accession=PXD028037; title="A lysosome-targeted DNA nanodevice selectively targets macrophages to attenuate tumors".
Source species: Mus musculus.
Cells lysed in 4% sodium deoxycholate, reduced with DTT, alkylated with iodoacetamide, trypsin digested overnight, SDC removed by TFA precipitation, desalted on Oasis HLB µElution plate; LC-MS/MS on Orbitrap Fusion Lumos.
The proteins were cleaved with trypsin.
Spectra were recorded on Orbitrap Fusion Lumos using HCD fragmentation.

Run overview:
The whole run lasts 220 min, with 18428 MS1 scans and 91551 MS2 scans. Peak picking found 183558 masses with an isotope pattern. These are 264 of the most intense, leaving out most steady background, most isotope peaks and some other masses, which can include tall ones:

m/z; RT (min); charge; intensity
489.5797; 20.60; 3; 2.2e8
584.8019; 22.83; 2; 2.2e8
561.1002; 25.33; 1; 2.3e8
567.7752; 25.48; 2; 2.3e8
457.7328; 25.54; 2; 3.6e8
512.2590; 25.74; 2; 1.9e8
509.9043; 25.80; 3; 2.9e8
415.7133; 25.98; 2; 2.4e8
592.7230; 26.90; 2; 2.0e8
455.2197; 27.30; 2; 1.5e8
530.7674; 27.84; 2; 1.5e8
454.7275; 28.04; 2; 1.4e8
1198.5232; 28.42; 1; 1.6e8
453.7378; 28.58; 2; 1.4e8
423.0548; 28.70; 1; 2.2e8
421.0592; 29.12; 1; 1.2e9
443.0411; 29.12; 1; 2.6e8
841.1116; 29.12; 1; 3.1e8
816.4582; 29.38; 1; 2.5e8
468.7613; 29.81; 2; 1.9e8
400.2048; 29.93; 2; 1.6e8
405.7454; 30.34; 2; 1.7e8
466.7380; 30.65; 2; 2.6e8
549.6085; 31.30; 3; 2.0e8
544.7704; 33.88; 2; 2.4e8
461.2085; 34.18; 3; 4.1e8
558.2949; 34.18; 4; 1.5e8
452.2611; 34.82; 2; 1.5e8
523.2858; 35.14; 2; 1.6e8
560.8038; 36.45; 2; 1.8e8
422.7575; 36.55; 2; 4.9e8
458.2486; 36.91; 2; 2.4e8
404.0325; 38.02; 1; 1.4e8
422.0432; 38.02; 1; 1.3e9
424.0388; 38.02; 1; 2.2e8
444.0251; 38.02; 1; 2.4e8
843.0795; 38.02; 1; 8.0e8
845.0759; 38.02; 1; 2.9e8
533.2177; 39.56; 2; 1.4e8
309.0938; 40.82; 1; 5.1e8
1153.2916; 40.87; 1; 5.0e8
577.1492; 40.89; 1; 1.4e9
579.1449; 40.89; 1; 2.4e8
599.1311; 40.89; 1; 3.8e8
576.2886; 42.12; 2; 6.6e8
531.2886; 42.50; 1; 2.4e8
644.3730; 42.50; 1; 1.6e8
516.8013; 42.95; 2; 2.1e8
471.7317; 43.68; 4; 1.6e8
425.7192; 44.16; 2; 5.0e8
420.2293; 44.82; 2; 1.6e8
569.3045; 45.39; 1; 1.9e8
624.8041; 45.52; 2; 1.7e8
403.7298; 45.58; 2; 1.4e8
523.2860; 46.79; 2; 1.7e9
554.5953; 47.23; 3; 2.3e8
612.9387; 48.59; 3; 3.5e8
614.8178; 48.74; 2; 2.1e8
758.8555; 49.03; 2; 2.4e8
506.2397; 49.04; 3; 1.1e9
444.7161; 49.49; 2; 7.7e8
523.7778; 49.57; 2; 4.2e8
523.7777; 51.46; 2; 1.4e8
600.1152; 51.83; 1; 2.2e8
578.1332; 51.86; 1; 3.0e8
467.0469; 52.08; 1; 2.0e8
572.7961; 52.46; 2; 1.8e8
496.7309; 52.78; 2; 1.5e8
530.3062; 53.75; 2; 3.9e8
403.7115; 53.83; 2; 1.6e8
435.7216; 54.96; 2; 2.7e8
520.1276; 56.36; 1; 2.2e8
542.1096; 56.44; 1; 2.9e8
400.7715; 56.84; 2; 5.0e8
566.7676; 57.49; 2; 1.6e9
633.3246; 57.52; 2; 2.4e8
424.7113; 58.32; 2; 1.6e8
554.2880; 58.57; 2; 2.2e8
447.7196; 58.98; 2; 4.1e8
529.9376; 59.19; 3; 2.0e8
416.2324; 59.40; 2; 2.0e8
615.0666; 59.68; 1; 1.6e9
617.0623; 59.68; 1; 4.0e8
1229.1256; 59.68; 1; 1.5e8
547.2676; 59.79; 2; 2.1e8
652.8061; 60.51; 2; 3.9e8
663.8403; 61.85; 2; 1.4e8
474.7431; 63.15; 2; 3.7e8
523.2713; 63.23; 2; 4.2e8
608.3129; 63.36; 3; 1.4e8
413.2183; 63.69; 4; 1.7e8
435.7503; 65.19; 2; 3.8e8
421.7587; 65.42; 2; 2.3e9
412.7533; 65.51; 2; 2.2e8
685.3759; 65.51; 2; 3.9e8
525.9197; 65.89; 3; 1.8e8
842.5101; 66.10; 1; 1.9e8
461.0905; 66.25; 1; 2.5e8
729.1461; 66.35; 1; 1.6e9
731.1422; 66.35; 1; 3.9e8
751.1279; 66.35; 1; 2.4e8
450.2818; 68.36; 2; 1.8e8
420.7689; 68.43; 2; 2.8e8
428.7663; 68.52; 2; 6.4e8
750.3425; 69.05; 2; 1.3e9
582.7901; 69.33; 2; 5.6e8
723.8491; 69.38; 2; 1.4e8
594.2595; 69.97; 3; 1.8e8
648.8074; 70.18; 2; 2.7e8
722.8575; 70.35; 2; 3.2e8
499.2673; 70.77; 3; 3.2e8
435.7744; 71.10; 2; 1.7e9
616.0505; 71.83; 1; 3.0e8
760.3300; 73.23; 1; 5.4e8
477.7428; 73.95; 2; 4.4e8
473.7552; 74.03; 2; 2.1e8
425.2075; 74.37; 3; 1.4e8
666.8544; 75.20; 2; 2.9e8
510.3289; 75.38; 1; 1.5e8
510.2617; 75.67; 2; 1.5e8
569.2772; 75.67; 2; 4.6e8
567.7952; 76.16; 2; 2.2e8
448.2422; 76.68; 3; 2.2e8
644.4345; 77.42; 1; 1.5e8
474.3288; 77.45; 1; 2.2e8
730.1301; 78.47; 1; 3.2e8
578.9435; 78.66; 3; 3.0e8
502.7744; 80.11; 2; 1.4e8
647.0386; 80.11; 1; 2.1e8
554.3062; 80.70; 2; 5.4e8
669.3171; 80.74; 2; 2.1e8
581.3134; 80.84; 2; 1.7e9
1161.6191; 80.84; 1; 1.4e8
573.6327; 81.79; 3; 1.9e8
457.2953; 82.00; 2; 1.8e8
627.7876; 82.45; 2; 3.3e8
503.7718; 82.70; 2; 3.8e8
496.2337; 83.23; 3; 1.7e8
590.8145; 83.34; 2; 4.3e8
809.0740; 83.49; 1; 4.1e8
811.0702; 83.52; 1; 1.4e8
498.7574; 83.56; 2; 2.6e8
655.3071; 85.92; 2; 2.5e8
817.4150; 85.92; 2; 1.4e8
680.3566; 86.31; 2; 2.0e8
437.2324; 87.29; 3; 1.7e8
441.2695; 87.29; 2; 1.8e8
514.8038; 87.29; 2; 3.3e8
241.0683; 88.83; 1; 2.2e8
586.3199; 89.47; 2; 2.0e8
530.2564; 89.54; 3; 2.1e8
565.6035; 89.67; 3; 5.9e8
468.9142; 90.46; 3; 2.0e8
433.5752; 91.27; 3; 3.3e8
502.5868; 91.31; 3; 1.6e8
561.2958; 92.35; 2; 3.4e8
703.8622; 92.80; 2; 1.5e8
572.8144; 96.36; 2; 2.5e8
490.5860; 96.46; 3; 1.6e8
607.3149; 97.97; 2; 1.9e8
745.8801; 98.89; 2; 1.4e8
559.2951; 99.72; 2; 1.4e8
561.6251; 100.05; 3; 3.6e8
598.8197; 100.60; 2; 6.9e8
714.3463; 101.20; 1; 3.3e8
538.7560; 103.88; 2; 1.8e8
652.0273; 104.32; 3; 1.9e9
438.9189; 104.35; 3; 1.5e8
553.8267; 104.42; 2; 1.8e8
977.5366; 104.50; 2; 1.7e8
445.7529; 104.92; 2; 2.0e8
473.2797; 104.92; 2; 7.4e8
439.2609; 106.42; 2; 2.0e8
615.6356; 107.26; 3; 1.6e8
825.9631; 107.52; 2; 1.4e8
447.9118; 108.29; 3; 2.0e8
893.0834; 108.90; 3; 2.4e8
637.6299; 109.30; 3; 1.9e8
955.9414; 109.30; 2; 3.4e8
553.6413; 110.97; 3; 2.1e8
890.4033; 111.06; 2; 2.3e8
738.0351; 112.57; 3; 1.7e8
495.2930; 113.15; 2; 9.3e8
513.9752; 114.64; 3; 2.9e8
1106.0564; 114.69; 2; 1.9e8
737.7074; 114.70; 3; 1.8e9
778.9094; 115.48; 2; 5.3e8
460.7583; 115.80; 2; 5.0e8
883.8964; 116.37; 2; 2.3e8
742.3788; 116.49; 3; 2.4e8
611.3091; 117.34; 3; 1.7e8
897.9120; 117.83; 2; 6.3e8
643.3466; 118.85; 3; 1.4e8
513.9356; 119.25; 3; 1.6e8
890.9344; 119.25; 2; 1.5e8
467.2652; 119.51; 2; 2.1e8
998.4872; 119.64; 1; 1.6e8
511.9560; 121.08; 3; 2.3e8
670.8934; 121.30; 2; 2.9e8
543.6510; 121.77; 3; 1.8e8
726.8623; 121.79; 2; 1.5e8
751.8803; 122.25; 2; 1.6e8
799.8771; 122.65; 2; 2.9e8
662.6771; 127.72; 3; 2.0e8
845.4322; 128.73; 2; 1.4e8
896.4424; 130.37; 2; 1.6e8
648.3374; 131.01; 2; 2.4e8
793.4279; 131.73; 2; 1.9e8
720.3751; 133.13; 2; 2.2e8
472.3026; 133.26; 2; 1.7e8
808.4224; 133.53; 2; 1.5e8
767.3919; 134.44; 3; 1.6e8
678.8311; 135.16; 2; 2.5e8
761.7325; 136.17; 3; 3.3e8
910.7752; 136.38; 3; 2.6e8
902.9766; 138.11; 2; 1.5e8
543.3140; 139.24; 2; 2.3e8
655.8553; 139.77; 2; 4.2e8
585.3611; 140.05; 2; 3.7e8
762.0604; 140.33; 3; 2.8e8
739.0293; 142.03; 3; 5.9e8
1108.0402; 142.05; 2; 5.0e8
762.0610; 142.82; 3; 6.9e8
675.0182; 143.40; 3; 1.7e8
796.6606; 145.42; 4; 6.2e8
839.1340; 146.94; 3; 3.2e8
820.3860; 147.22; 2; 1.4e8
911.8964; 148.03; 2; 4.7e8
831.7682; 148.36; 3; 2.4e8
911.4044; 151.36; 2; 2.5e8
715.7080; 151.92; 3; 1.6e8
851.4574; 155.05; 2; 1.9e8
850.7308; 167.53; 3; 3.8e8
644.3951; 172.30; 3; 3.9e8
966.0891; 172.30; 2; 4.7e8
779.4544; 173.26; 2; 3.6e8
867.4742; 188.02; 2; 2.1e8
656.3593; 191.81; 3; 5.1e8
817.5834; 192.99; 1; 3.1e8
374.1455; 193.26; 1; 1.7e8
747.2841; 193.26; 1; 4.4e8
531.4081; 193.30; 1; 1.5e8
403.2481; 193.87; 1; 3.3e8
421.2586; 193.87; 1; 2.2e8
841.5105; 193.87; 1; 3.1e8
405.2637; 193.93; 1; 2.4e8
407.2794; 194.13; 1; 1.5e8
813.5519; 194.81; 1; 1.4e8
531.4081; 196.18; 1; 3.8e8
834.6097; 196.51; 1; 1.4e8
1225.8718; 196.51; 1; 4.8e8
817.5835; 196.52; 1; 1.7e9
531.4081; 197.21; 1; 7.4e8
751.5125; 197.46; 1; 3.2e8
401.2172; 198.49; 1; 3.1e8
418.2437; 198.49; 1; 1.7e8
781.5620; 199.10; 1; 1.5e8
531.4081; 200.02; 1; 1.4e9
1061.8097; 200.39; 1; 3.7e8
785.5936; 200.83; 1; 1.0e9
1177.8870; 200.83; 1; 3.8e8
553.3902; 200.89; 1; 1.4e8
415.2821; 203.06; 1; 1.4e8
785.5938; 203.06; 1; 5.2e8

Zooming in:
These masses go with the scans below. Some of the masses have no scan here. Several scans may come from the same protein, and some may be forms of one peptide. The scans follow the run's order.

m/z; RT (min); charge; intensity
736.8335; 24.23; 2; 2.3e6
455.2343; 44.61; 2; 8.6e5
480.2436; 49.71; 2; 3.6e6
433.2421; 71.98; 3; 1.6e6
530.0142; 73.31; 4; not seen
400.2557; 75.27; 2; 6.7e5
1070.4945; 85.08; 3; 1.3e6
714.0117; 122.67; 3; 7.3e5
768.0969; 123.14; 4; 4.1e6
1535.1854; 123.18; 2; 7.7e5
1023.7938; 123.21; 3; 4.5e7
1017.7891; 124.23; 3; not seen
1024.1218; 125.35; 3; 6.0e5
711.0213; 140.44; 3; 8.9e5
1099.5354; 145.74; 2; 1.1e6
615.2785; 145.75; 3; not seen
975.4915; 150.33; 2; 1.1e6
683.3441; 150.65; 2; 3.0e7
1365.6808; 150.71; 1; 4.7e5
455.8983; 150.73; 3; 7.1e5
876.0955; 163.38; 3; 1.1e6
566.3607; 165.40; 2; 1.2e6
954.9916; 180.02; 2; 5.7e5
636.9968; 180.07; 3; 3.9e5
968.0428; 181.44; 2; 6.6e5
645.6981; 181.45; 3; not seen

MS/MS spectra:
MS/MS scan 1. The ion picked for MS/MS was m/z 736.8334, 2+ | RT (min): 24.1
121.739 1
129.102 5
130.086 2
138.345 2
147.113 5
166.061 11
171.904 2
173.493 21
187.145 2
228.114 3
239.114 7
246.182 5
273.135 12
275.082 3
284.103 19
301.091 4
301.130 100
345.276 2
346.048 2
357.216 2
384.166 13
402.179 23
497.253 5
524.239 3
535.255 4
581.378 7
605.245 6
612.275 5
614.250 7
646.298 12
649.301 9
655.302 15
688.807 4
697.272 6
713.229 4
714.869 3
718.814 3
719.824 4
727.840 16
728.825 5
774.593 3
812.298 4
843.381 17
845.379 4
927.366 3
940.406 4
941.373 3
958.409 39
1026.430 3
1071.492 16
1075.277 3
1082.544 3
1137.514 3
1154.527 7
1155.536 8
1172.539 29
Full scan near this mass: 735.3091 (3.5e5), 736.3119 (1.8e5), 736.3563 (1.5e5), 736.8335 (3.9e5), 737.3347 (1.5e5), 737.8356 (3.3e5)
Assignments: -
ID: unassigned

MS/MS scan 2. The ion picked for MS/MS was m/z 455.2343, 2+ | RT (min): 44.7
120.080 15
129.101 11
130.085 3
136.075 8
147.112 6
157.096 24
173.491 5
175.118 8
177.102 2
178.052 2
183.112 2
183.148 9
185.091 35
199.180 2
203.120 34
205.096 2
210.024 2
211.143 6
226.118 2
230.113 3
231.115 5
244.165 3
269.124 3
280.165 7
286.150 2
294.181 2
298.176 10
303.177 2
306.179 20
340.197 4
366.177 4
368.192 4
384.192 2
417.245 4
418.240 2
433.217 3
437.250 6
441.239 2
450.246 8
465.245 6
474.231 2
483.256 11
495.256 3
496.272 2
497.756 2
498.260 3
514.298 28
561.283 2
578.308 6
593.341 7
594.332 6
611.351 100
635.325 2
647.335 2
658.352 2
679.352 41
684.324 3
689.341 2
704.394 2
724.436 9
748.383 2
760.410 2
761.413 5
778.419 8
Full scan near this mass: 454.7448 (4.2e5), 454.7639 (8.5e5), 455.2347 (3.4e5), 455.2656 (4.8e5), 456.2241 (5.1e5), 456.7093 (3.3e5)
Assignments:
mz,ion
175.118,y_1 +R
303.177,y_2 +Q
450.246,y_3 +F
578.308,y_4 +Q
679.352,y_5 +T
778.419,y_6 +V
231.115,b_2 +MV
286.150,y_2-NH3
433.217,y_3-NH3
561.283,y_4-NH3
760.410,y_6-H2O
203.120,a_2
120.080,imm(F)
ID: MVTQFQR (prob. 99%)
Source protein: Apoptotic protease-activating factor 1 (Apaf1, O88879)

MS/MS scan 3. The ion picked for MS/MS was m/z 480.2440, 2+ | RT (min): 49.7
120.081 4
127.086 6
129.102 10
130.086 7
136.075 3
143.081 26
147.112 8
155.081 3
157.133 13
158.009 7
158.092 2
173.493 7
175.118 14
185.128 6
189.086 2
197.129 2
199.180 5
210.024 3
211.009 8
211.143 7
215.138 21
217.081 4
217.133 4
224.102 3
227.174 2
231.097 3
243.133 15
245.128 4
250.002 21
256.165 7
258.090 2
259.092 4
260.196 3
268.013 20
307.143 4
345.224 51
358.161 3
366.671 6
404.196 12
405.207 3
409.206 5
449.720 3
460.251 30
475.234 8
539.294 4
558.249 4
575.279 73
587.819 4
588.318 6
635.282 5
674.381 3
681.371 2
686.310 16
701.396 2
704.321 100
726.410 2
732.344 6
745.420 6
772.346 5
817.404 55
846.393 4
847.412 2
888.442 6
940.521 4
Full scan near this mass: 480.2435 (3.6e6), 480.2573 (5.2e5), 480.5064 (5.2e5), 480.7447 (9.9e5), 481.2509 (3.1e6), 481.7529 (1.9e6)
Assignments:
mz,ion
175.118,y_1 +R
345.224,y_3 +GL
460.251,y_4 +D
575.279,y_5 +D
704.321,y_6 +E
817.404,y_7 +L
409.206,y_7 2+
888.442,y_8 +A
143.081,b_2 +AA
256.165,b_3 +L
158.092,y_1-NH3
558.249,y_5-NH3
686.310,y_6-H2O
157.133,internal AL-CO
185.128,internal AL
215.138,internal LE-CO
243.133,internal LE
358.161,internal LED
ID: AALEDDGLR (prob. 99%)
Source protein: Isoform 4 of cAMP-dependent protein kinase catalytic subunit beta (Prkacb, P68181-4)

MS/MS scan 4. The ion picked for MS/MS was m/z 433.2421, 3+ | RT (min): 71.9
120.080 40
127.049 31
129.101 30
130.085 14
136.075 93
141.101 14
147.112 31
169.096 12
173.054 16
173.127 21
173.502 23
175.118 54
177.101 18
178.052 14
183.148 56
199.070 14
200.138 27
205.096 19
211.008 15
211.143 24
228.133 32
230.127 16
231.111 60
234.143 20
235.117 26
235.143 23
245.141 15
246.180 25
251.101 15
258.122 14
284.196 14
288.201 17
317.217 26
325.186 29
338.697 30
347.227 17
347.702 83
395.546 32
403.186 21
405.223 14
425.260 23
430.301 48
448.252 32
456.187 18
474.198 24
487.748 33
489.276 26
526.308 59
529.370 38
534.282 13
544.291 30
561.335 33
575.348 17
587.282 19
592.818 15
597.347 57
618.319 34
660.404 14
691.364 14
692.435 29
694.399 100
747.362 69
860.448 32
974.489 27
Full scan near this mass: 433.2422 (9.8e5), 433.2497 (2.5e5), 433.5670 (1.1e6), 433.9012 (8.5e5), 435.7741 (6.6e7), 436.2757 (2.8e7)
Assignments:
mz,ion
175.118,y_1 +R
489.276,y_4 +AKD
245.141,y_4 2+
618.319,y_5 +E
747.362,y_6 +E
860.448,y_7 +I
974.489,y_8 +N
487.748,y_8 2+
544.291,y_9 2+ +L
592.818,y_10 2+ +P
395.546,y_10 3+
211.143,b_2 +LP
183.148,a_2
325.186,internal PLN
ID: LPLNIEEAKDR (prob. 99%)
Source protein: Apoptotic protease-activating factor 1 (Apaf1, O88879)
Likely also present: QFESLPATHIR (3+, m/z 433.57): y_2 288.201, y_3 425.260, y_4 526.308, y_5 597.347, y_6 694.399

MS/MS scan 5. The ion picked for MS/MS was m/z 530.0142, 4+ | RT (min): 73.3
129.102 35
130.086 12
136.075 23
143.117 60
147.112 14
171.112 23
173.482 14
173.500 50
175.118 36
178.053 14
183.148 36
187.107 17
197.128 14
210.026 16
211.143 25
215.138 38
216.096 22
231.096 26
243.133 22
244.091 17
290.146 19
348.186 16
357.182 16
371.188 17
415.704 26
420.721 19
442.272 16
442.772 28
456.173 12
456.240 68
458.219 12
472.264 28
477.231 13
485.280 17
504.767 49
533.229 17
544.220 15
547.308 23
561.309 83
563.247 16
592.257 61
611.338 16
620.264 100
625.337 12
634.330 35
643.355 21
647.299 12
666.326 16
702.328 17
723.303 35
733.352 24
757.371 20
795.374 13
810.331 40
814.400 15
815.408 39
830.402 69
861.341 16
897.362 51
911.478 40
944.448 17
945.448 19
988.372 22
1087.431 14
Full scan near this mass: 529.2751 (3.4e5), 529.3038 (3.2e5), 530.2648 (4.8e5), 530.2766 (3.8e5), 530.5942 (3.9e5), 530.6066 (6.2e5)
Assignments:
mz,ion
147.112,y_1 +K
348.186,y_3 +NS
477.231,y_4 +E
592.257,y_5 +D
723.303,y_6 +M
810.331,y_7 +S
897.362,y_8 +S
757.371,y_14 2+
371.188,b_6 2+
420.721,b_7 2+ +V
911.478,b_8 +A
456.240,b_8 2+
504.767,b_9 2+ +P
561.309,b_10 2+ +L
129.102,y_1-H2O
130.086,y_1-NH3
ID: KFAQEHVAPLVSSMDENSK (prob. 99%)
Source protein: Short/branched chain specific acyl-CoA dehydrogenase, mitochondrial (Acadsb, Q9DBL1)
Likely also present: AVTELNEPLSNEDR (3+, m/z 529.59): b_2 171.112, y_1 175.118, y_2 290.146, y_4 533.229, y_5 620.264, y_6 733.352, y_7 830.402

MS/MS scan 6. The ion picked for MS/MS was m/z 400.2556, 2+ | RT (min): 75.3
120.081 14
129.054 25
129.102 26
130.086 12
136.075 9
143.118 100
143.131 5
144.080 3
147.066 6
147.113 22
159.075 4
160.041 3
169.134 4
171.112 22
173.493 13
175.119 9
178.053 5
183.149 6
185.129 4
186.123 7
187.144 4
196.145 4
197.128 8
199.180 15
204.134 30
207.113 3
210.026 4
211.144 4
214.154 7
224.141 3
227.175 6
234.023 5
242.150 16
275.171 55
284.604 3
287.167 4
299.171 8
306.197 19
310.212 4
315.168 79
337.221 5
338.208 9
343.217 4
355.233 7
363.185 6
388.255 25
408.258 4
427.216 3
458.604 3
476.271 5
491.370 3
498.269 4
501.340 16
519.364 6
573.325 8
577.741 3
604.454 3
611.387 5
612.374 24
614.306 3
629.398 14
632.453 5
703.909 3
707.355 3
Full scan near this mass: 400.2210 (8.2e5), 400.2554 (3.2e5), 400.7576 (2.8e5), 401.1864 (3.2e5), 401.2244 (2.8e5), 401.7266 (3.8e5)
Assignments:
mz,ion
147.113,y_1 +K
204.134,y_2 +G
275.171,y_3 +A
388.255,y_4 +I
501.340,y_5 +L
629.398,y_6 +Q
171.112,b_2 +GL
299.171,b_3 +Q
129.102,y_1-H2O
130.086,y_1-NH3
186.123,y_2-H2O
612.374,y_6-NH3
143.118,a_2
185.129,internal IA
199.180,internal LI-CO
214.154,internal LQ-CO
227.175,internal LI
242.150,internal LQ
355.233,internal LQL
ID: GLQLIAGK (prob. 99%)
Source protein: Apoptotic protease-activating factor 1 (Apaf1, O88879)

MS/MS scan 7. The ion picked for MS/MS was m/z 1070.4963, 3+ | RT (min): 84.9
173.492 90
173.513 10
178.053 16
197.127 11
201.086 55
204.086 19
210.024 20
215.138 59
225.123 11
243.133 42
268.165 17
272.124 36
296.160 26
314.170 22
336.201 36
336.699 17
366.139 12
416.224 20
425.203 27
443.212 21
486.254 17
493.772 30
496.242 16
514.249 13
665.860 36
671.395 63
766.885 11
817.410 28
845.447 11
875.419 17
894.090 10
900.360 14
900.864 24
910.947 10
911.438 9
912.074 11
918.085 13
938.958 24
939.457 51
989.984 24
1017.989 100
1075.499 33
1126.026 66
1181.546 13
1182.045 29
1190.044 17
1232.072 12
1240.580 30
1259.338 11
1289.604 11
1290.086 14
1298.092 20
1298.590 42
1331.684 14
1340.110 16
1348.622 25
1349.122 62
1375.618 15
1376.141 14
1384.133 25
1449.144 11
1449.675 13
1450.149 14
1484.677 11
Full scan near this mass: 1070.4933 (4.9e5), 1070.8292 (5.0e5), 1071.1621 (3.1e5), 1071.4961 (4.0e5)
Assignments:
mz,ion
416.224,y_4
671.395,y_6 +VR
336.201,y_6 2+
493.772,y_9 2+ +SLD
665.860,y_13 2+
766.885,y_15 2+ +SD
817.410,y_16 2+ +T
938.958,y_19 2+ +GAD
1017.989,y_21 2+ +GT
1075.499,y_22 2+ +D
1126.026,y_23 2+ +T
1190.044,y_24 2+ +Q
1240.580,y_25 2+ +T
1298.092,y_26 2+ +D
1348.622,y_27 2+ +T
1384.133,y_28 2+ +A
243.133,b_2 +EL
314.170,b_3 +A
443.212,b_4 +E
514.249,b_5 +A
1181.546,y_24-NH3 2+
1232.072,y_25-NH3 2+
1340.110,y_27-NH3 2+
1375.618,y_28-NH3 2+
225.123,b_2-H2O
296.160,b_3-H2O
425.203,b_4-H2O
496.242,b_5-H2O
215.138,a_2
486.254,a_5
201.086,internal AE
272.124,internal AEA
939.457,y_19 2+ isotope
1182.045,y_24-NH3 2+ isotope
1298.590,y_26 2+ isotope
1349.122,y_27 2+ isotope
ID: ELAEATDTQTDGTGADTSDASSVSLDVRPGSR (prob. 99%)
Source protein: Testis-expressed protein 264 homolog (Tex264, E9Q137)

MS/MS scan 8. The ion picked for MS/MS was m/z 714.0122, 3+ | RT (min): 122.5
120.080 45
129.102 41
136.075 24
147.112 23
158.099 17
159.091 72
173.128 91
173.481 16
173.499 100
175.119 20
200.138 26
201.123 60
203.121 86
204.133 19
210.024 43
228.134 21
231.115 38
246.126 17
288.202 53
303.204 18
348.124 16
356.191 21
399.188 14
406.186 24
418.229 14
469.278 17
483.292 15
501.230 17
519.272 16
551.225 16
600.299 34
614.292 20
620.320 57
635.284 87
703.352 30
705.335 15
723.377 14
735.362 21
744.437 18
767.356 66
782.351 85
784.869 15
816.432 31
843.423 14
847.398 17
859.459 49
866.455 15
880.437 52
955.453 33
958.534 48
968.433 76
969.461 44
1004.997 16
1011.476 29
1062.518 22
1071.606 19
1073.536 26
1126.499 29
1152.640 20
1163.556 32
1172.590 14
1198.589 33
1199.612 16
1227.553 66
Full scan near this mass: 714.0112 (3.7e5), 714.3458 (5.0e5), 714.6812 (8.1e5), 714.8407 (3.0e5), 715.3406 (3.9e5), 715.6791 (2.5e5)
Assignments:
mz,ion
147.112,y_1 +K
204.133,y_2 +G
303.204,y_3 +V
418.229,y_4 +D
635.284,y_6 +GC[Carbamidomethyl]
782.351,y_7 +F
968.433,y_8 +W
955.453,y_18 2+
1004.997,y_19 2+ +V
231.115,b_2 +MV
816.432,b_8
1073.536,b_11 +GEA
1172.590,b_12 +V
129.102,y_1-H2O
203.121,a_2
120.080,imm(F)
159.091,imm(W)
ID: MVAASIKDGEAVWFGC[Carbamidomethyl]DVGK (prob. 99%)
Source protein: Bleomycin hydrolase (Blmh, Q8R016)
Likely also present: TVTDMLM[Oxidation]TIC[Carbamidomethyl]AR (2+, m/z 714.34): y_1 175.119, b_2 201.123, y_3 406.186, y_4 519.272, y_5 620.320, y_6 767.356, y_7 880.437, y_8 1011.476, y_9 1126.499, y_10 1227.553

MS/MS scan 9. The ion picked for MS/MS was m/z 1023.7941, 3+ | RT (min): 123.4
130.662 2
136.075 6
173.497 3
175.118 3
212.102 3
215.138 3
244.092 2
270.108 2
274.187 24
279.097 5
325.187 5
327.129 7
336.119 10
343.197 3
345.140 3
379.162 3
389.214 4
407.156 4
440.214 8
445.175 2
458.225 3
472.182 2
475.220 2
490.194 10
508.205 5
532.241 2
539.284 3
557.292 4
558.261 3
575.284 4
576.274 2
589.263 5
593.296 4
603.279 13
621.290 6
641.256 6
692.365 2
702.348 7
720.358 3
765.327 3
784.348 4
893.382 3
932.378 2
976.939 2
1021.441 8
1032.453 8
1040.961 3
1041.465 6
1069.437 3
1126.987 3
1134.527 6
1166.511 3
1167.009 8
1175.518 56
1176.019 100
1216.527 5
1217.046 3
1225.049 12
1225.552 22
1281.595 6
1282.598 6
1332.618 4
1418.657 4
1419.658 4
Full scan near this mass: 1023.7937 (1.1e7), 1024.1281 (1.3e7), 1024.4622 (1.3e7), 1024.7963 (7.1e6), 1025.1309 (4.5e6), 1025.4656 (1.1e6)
Assignments:
mz,ion
175.118,y_1 +R
274.187,y_2 +V
389.214,y_3 +D
765.327,y_6 +C[Carbamidomethyl]TD
893.382,y_7 +Q
1021.441,y_8 +Q
1134.527,y_9 +I
1281.595,y_10 +F
1418.657,y_11 +H
976.939,y_16 2+
1040.961,y_17 2+ +Q
1126.987,y_19 2+ +GD
1175.518,y_20 2+ +P
1225.049,y_21 2+ +V
279.097,b_2 +YD
336.119,b_3 +G
407.156,b_4 +A
508.205,b_5 +T
621.290,b_6 +I
720.358,b_7 +V
1032.453,y_17-NH3 2+
1166.511,y_20-H2O 2+
1167.009,y_20-NH3 2+
1216.527,y_21-NH3 2+
490.194,b_5-H2O
603.279,b_6-H2O
702.348,b_7-H2O
379.162,a_4
593.296,a_6
692.365,a_7
215.138,internal TI
244.092,internal DQ
270.108,internal PGD
343.197,internal GATI
345.140,internal DGAT
136.075,imm(Y)
1041.465,y_17 2+ isotope
1176.019,y_20 2+ isotope
1225.552,y_21 2+ isotope
1282.598,y_10 isotope
1419.658,y_11 isotope
ID: YDGATIVPGDQGADYQHFIQQC[Carbamidomethyl]TDDVR (prob. 99%)
Source protein: Coactosin-like protein (Cotl1, Q9CQI6)

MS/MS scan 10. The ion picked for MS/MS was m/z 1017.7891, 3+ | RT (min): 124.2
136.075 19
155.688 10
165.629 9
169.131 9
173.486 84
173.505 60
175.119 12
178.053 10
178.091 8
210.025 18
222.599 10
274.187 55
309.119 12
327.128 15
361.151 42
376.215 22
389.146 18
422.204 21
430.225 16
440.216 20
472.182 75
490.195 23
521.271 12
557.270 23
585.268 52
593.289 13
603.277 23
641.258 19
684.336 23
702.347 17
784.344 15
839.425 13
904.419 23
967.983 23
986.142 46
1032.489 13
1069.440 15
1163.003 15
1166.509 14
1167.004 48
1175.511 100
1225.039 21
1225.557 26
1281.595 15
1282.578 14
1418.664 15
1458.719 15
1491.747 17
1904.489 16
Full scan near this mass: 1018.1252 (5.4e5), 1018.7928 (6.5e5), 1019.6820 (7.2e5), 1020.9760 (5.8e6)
Assignments:
mz,ion
175.119,y_1 +R
274.187,y_2 +V
1281.595,y_10
1418.664,y_11 +H
1175.511,y_20 2+
1225.039,y_21 2+ +V
389.146,b_4
490.195,b_5 +T
603.277,b_6 +I
702.347,b_7 +V
1166.509,y_20-H2O 2+
1167.004,y_20-NH3 2+
472.182,b_5-H2O
585.268,b_6-H2O
684.336,b_7-H2O
361.151,a_4
327.128,internal D[Dehydrated]GAT
136.075,imm(Y)
ID: YD[Dehydrated]GATIVPGDQGADYQHFIQQC[Carbamidomethyl]TDDVR (prob. 35%)
Source protein: Coactosin-like protein (Cotl1, Q9CQI6), if the peptide is right

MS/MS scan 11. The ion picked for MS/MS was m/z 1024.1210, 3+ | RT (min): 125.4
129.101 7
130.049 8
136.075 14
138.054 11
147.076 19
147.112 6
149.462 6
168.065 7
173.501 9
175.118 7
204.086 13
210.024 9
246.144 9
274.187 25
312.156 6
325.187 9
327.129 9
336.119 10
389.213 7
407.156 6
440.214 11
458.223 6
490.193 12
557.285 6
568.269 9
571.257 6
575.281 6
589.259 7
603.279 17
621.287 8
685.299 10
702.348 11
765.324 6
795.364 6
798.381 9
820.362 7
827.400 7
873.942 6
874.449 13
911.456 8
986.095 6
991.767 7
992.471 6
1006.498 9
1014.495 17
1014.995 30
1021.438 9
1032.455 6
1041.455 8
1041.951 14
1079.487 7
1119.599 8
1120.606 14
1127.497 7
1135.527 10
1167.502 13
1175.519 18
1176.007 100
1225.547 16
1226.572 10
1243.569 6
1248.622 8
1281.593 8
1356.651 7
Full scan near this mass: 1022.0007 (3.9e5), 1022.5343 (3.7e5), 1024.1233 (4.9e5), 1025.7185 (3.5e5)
Assignments:
mz,ion
175.118,y_1 +R
274.187,y_2 +V
389.213,y_3 +D
765.324,y_6 +C[Carbamidomethyl]TD
1021.438,y_8 +QQ
1281.593,y_10 +FI
1041.455,y_17 2+
1127.497,y_19 2+ +GD
1176.007,y_20 2+ +P
1225.547,y_21 2+ +V
336.119,b_3 +YDG
407.156,b_4 +A
621.287,b_6 +TI
1032.455,y_17-H2O 2+
1167.502,y_20-NH3 2+
490.193,b_5-H2O
603.279,b_6-H2O
702.348,b_7-H2O
136.075,imm(Y)
1041.951,y_17 2+ isotope
ID: YDGATIVPGDQGADYQ[Deamidated]HFIQQC[Carbamidomethyl]TDDVR (prob. 45%); alternatively YDGATIVPGDQ[Deamidated]GADYQHFIQQC[Carbamidomethyl]TDDVR (prob. 40%)
Source protein: Coactosin-like protein (Cotl1, Q9CQI6)

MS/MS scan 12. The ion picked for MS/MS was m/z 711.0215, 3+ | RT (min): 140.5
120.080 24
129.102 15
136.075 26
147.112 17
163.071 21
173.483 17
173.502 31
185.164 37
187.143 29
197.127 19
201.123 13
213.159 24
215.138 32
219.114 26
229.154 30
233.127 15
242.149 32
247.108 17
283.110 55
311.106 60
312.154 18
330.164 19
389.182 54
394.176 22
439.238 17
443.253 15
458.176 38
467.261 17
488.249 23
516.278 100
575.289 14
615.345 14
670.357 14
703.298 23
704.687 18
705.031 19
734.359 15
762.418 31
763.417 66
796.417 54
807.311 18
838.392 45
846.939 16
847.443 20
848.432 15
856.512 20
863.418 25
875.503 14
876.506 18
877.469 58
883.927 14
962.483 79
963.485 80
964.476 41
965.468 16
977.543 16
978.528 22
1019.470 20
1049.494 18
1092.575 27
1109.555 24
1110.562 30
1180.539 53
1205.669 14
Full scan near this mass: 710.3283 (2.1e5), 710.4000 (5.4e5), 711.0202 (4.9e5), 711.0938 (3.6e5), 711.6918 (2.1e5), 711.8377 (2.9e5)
Assignments: -
ID: no reliable match
Several fragments fit a peptide of similar m/z: LTLDTIFVPNTGK (2+, m/z 709.90): y_1 147.112, b_2 215.138, b_4 443.253, y_5 516.278, y_6 615.345, y_7 762.418, y_8 875.503

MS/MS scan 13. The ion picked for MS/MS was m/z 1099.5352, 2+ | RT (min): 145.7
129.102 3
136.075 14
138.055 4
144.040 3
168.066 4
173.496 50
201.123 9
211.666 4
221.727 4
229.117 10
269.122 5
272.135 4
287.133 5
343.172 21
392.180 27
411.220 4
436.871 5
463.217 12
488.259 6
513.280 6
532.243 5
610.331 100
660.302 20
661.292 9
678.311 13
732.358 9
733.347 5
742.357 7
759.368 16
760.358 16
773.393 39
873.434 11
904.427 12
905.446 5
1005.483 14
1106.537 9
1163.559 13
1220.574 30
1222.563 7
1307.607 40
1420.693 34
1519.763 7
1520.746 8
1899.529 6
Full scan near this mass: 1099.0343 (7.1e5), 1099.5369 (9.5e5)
Assignments: -
ID: unknown

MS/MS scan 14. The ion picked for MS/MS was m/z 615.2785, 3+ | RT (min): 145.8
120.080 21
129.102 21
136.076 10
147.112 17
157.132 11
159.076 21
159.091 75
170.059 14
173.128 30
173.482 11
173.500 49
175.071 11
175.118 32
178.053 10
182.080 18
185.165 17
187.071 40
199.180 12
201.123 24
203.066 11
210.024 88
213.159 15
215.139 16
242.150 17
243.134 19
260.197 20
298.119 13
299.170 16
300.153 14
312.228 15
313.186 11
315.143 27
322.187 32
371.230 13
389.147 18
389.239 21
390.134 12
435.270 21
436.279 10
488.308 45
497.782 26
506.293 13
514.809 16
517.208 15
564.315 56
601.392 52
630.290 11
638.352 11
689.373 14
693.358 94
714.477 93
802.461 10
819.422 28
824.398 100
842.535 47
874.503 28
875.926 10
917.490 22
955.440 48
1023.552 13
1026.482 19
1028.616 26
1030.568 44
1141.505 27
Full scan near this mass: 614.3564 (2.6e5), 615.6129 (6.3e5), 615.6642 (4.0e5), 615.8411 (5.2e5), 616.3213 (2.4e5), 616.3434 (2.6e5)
Assignments:
mz,ion
175.118,y_1 +R
322.187,y_2 +F
435.270,y_3 +I
564.315,y_4 +E
693.358,y_5 +E
824.398,y_6 +M
955.440,y_7 +M
1026.482,y_8 +A
1141.505,y_9 +D
187.071,b_2 +GE
300.153,b_3 +I
159.076,a_2
390.134,internal MEE
120.080,imm(F)
ID: GEISSTQDAMMEEIFR (prob. 99%)
Source protein: Bleomycin hydrolase (Blmh, Q8R016)

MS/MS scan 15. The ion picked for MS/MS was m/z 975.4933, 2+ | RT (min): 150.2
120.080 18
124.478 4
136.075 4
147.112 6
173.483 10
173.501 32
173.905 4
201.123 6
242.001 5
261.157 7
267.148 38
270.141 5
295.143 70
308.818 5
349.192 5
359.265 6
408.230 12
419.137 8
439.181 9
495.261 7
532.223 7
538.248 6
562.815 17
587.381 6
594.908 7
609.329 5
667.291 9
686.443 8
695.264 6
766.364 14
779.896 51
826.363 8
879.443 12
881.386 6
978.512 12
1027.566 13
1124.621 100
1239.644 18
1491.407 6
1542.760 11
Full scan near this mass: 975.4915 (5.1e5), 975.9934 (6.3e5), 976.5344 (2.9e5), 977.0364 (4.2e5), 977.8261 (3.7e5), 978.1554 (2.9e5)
Assignments:
mz,ion
147.112,y_1 +K
359.265,y_3 +IV
587.381,y_5 +EV
686.443,y_6 +V
1027.566,y_9 +PED
1124.621,y_10 +P
562.815,y_10 2+
1239.644,y_11 +D
1542.760,y_14 +SSE
295.143,b_2 +FF
408.230,b_3 +L
495.261,b_4 +S
826.363,b_7 +SED
267.148,a_2
201.123,internal LS
261.157,internal FL
439.181,internal EDPP
538.248,internal PPEDV
667.291,internal PPEDVE
120.080,imm(F)
ID: FFLSSEDPPEDVEVIVK (prob. 99%)
Source protein: Apoptotic protease-activating factor 1 (Apaf1, O88879)

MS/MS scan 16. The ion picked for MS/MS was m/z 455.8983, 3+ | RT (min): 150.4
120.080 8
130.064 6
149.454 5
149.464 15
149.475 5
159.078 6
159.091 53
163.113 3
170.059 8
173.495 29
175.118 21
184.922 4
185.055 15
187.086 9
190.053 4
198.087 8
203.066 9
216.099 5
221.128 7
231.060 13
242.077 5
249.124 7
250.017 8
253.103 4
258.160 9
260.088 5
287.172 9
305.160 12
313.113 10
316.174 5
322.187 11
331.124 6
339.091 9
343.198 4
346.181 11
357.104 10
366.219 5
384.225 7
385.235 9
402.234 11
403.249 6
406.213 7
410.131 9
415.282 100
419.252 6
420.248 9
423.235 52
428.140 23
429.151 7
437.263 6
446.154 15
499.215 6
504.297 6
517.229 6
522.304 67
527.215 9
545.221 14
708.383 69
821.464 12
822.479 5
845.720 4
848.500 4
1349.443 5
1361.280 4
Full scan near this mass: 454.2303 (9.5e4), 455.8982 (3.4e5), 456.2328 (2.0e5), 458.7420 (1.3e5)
Assignments:
mz,ion
175.118,y_1 +R
322.187,y_2 +F
423.235,y_3 +T
522.304,y_4 +V
708.383,y_5 +W
821.464,y_6 +I
231.060,b_2 +DD
446.154,b_5 +GSA
545.221,b_6 +V
305.160,y_2-NH3
406.213,y_3-NH3
504.297,y_4-H2O
346.181,y_5-NH3 2+
402.234,y_6-H2O 2+
357.104,b_4-H2O
428.140,b_5-H2O
527.215,b_6-H2O
203.066,a_2
260.088,a_3
517.229,a_6
198.087,internal GSA-H2O
216.099,internal GSA
221.128,internal TF-CO
249.124,internal TF
331.124,internal DGSA
120.080,imm(F)
159.091,imm(W)
ID: DDGSAVIWVTFR (prob. 99%)
Source protein: Coactosin-like protein (Cotl1, Q9CQI6)

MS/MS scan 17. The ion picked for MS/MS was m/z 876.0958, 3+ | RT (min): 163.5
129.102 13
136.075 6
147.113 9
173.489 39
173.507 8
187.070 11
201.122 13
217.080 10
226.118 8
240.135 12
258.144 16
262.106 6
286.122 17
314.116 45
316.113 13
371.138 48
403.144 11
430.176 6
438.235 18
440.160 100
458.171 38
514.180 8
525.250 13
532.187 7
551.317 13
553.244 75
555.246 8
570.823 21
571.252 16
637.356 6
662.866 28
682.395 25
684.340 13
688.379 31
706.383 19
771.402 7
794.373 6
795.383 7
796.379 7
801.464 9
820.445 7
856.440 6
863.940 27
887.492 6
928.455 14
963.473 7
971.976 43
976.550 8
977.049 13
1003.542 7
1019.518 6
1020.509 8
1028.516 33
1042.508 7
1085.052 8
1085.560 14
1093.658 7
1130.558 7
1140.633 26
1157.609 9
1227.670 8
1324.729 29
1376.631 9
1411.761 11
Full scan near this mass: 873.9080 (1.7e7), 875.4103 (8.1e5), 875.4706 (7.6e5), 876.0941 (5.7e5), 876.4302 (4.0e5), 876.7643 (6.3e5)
Assignments:
mz,ion
147.113,y_1 +K
438.235,y_3 +YQ
551.317,y_4 +L
688.379,y_5 +H
801.464,y_6 +I
1140.633,y_9 +PEL
570.823,y_9 2+
1227.670,y_10 +S
1324.729,y_11 +P
662.866,y_11 2+
1411.761,y_12 +S
706.383,y_12 2+
863.940,y_15 2+ +GEE
928.455,y_16 2+ +E
971.976,y_17 2+ +S
1028.516,y_18 2+ +L
1085.052,y_19 2+ +I
314.116,b_3 +C[Pyro-carbamidomethyl]AV
371.138,b_4 +G
458.171,b_5 +S
571.252,b_6 +I
684.340,b_7 +L
129.102,y_1-H2O
258.144,y_2-NH3
963.473,y_17-NH3 2+
1019.518,y_18-H2O 2+
440.160,b_5-H2O
553.244,b_6-H2O
286.122,a_3
430.176,a_5
187.070,internal EG
201.122,internal SI
217.080,internal SE
316.113,internal EGE
403.144,internal SEGE
637.356,internal PSPELI
136.075,imm(Y)
1085.560,y_19 2+ isotope
ID: C[Pyro-carbamidomethyl]AVGSILSEGEESPSPELIHLYQK (prob. 70%)
Source protein: Testis-expressed protein 264 homolog (Tex264, E9Q137), if the peptide is right

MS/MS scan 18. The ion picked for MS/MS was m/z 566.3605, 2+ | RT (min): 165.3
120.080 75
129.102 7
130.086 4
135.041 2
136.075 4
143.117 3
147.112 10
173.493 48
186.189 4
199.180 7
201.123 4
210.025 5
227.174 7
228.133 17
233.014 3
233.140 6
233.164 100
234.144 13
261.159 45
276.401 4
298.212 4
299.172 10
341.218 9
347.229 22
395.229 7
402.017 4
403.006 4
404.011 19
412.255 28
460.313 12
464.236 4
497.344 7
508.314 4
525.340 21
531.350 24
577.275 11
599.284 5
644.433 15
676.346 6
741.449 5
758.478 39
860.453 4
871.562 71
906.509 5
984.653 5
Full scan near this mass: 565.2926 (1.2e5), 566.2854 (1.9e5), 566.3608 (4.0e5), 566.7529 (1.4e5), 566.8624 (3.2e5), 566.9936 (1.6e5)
Assignments:
mz,ion
147.112,y_1 +K
234.144,y_2 +S
347.229,y_3 +I
460.313,y_4 +I
531.350,y_5 +A
644.433,y_6 +L
758.478,y_7 +N
871.562,y_8 +L
984.653,y_9 +L
261.159,b_2 +FL
129.102,y_1-H2O
130.086,y_1-NH3
741.449,y_7-NH3
233.164,a_2
199.180,internal LL-CO
201.123,internal IS
227.174,internal LL
228.133,internal LN
298.212,internal LAI
299.172,internal NLA
341.218,internal LLN
412.255,internal LNLA
120.080,imm(F)
ID: FLLNLAIISK (prob. 99%)
Source protein: Long-chain-fatty-acid--CoA ligase 5 (Acsl5, Q8JZR0)

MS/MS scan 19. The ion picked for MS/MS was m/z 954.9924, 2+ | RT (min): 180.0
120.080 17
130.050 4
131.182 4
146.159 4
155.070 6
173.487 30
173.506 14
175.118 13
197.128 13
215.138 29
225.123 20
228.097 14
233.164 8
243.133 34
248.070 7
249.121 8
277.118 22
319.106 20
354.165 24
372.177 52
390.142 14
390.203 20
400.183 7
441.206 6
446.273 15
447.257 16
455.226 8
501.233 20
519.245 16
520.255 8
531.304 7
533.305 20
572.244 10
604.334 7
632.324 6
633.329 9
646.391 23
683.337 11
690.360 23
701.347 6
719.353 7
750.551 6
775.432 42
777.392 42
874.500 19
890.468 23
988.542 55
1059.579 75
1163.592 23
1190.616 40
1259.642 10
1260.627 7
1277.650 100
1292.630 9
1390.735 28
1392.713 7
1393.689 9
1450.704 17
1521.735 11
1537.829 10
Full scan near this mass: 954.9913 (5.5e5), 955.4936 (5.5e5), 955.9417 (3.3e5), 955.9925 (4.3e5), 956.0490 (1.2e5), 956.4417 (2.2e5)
Assignments:
mz,ion
175.118,y_1 +R
446.273,y_4 +SLA
533.305,y_5 +S
646.391,y_6 +L
775.432,y_7 +E
874.500,y_8 +V
988.542,y_9 +N
1059.579,y_10 +A
1190.616,y_11 +M
1277.650,y_12 +S
1390.735,y_13 +L
890.468,y_16 2+ +LEF
243.133,b_2 +EL
372.177,b_3 +E
519.245,b_4 +F
632.324,b_5 +L
719.353,b_6 +S
1259.642,y_12-H2O
1260.627,y_12-NH3
225.123,b_2-H2O
354.165,b_3-H2O
501.233,b_4-H2O
701.347,b_6-H2O
215.138,a_2
604.334,a_5
249.121,internal EF-CO
277.118,internal EF
390.203,internal LEF
120.080,imm(F)
ID: ELEFLSMANVELSSLAR (prob. 99%)
Source protein: Acidic leucine-rich nuclear phosphoprotein 32 family member E (Anp32e, P97822)

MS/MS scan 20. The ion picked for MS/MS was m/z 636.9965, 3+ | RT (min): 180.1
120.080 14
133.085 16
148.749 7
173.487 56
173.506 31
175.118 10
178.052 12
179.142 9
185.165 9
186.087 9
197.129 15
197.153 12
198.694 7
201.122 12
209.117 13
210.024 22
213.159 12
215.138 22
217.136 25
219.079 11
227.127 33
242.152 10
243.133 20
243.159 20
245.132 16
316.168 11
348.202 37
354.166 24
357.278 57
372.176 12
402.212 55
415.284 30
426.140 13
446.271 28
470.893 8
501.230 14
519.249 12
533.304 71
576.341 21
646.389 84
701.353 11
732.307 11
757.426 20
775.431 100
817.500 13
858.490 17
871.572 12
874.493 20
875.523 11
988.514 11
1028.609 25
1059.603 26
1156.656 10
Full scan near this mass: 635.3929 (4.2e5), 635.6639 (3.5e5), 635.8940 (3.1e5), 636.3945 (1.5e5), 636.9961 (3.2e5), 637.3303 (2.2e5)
The same neutral mass as scan 19, in a different charge state and at about the same time. Recurring here: that scan's b_3, b_4, y_1, y_4, y_5, y_6, y_7 and y_8.
Assignments:
mz,ion
175.118,y_1 +R
446.271,y_4 +SLA
533.304,y_5 +S
646.389,y_6 +L
775.431,y_7 +E
874.493,y_8 +V
243.133,b_2 +EL
372.176,b_3 +E
519.249,b_4 +F
757.426,y_7-H2O
354.166,b_3-H2O
501.230,b_4-H2O
701.353,b_6-H2O
215.138,a_2
120.080,imm(F)
ID: ELEFLSMANVELSSLAR (prob. 99%)
Source protein: Acidic leucine-rich nuclear phosphoprotein 32 family member E (Anp32e, P97822)

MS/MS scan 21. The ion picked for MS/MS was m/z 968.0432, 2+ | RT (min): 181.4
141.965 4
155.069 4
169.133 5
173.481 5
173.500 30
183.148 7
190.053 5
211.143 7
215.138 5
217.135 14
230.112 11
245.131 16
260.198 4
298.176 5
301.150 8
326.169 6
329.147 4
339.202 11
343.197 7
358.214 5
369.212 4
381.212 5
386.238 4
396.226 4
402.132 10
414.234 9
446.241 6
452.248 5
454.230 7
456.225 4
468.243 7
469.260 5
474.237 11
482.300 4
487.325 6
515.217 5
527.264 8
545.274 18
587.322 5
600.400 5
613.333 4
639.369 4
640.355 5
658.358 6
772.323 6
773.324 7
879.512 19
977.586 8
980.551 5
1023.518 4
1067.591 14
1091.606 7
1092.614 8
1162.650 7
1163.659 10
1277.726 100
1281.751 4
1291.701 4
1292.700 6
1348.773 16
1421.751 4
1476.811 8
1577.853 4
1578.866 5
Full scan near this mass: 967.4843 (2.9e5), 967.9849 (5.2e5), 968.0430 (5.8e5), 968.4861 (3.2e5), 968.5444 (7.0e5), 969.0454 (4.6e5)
Assignments:
mz,ion
469.260,y_3 +FFR
879.512,y_7
980.551,y_8 +T
1067.591,y_9 +S
1277.726,y_11 +PI
639.369,y_11 2+
1348.773,y_12 +A
1476.811,y_14 +GA
1577.853,y_15 +T
245.131,b_2 +LM
358.214,b_3 +I
587.322,b_6 +TGA
658.358,b_7 +A
1162.650,y_10-H2O
1163.659,y_10-NH3
640.355,b_7-H2O
217.135,a_2
183.148,internal PI-CO
211.143,internal PI
215.138,internal IT
230.112,internal TGA
298.176,internal PIS
301.150,internal TGAA
343.197,internal ITGA
369.212,internal APIS
1578.866,y_15 isotope
ID: LMITGAAPISTPVLTFFR (prob. 99%)
Source protein: Long-chain-fatty-acid--CoA ligase 5 (Acsl5, Q8JZR0)

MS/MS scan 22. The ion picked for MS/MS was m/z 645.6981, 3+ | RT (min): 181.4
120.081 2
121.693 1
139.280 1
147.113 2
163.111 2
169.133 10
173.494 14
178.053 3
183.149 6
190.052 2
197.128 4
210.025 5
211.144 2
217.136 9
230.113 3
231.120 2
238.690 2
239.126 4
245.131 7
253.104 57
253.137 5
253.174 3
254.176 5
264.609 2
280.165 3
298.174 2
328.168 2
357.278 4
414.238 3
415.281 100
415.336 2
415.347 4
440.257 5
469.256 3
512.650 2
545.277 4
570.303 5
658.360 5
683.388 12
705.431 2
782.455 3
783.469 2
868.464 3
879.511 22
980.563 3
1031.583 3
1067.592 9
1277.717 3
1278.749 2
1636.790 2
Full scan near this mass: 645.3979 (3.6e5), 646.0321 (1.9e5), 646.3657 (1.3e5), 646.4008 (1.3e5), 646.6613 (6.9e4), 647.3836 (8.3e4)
Same neutral mass as scan 21, at another charge and at about the same time. The peaks in common include scan 21's b_2, b_7, y_3, y_7, y_8, y_9 and y_11.
Assignments:
mz,ion
469.256,y_3 +FFR
570.303,y_4 +T
683.388,y_5 +L
782.455,y_6 +V
879.511,y_7 +P
440.257,y_7 2+
980.563,y_8 +T
1067.592,y_9 +S
1277.717,y_11 +PI
245.131,b_2 +LM
658.360,b_7
217.136,a_2
230.113,internal TGA
280.165,internal PIS-H2O
298.174,internal PIS
120.081,imm(F)
ID: LMITGAAPISTPVLTFFR (prob. 99%)
Source protein: Long-chain-fatty-acid--CoA ligase 5 (Acsl5, Q8JZR0)

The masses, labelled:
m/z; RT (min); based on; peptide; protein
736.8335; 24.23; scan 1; unknown; -
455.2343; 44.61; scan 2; MVTQFQR; Apaf1
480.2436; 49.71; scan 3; AALEDDGLR; Prkacb
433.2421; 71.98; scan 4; LPLNIEEAKDR; Apaf1
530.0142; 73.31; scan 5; KFAQEHVAPLVSSMDENSK; Acadsb
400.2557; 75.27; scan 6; GLQLIAGK; Apaf1
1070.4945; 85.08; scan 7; ELAEATDTQTDGTGADTSDASSVSLDVRPGSR; Tex264
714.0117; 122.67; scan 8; MVAASIKDGEAVWFGC[Carbamidomethyl]DVGK; Blmh
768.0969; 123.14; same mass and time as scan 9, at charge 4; YDGATIVPGDQGADYQHFIQQC[Carbamidomethyl]TDDVR; Cotl1
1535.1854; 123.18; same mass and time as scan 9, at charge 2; YDGATIVPGDQGADYQHFIQQC[Carbamidomethyl]TDDVR; Cotl1
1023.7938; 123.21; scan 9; YDGATIVPGDQGADYQHFIQQC[Carbamidomethyl]TDDVR; Cotl1
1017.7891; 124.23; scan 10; YD[Dehydrated]GATIVPGDQGADYQHFIQQC[Carbamidomethyl]TDDVR (only a guess); Cotl1, if the peptide is right
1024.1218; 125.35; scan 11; YDGATIVPGDQGADYQ[Deamidated]HFIQQC[Carbamidomethyl]TDDVR (site uncertain); Cotl1
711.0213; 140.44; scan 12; unknown; -
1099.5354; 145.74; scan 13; unknown; -
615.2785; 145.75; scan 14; GEISSTQDAMMEEIFR; Blmh
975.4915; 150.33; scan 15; FFLSSEDPPEDVEVIVK; Apaf1
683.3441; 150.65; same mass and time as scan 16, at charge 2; DDGSAVIWVTFR; Cotl1
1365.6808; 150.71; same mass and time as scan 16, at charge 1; DDGSAVIWVTFR; Cotl1
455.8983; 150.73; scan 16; DDGSAVIWVTFR; Cotl1
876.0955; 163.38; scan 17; C[Pyro-carbamidomethyl]AVGSILSEGEESPSPELIHLYQK (uncertain); Tex264, if the peptide is right
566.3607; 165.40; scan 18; FLLNLAIISK; Acsl5
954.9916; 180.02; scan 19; ELEFLSMANVELSSLAR; Anp32e
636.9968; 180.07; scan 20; ELEFLSMANVELSSLAR; Anp32e
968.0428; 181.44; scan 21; LMITGAAPISTPVLTFFR; Acsl5
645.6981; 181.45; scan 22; LMITGAAPISTPVLTFFR; Acsl5

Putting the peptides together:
- Scans 2, 4, 6 and 15: 4 peptides of Apoptotic protease-activating factor 1 (Apaf1, O88879). These scans cover residues 216-226, 460-466, 786-802 and 945-952 of its 1249 residues.
- Scans 8 and 14: 2 peptides of Bleomycin hydrolase (Blmh, Q8R016). These scans cover residues 203-218 and 311-330 of its 455 residues.
- Scans 9, 11 and 16: 2 peptides of Coactosin-like protein (Cotl1, Q9CQI6). These scans cover residues 19-57 of its 142 residues. Scan 10 may belong here too.
- Scans 18, 21 and 22: 2 peptides of Long-chain-fatty-acid--CoA ligase 5 (Acsl5, Q8JZR0). These scans cover residues 373-382 and 415-432 of its 683 residues.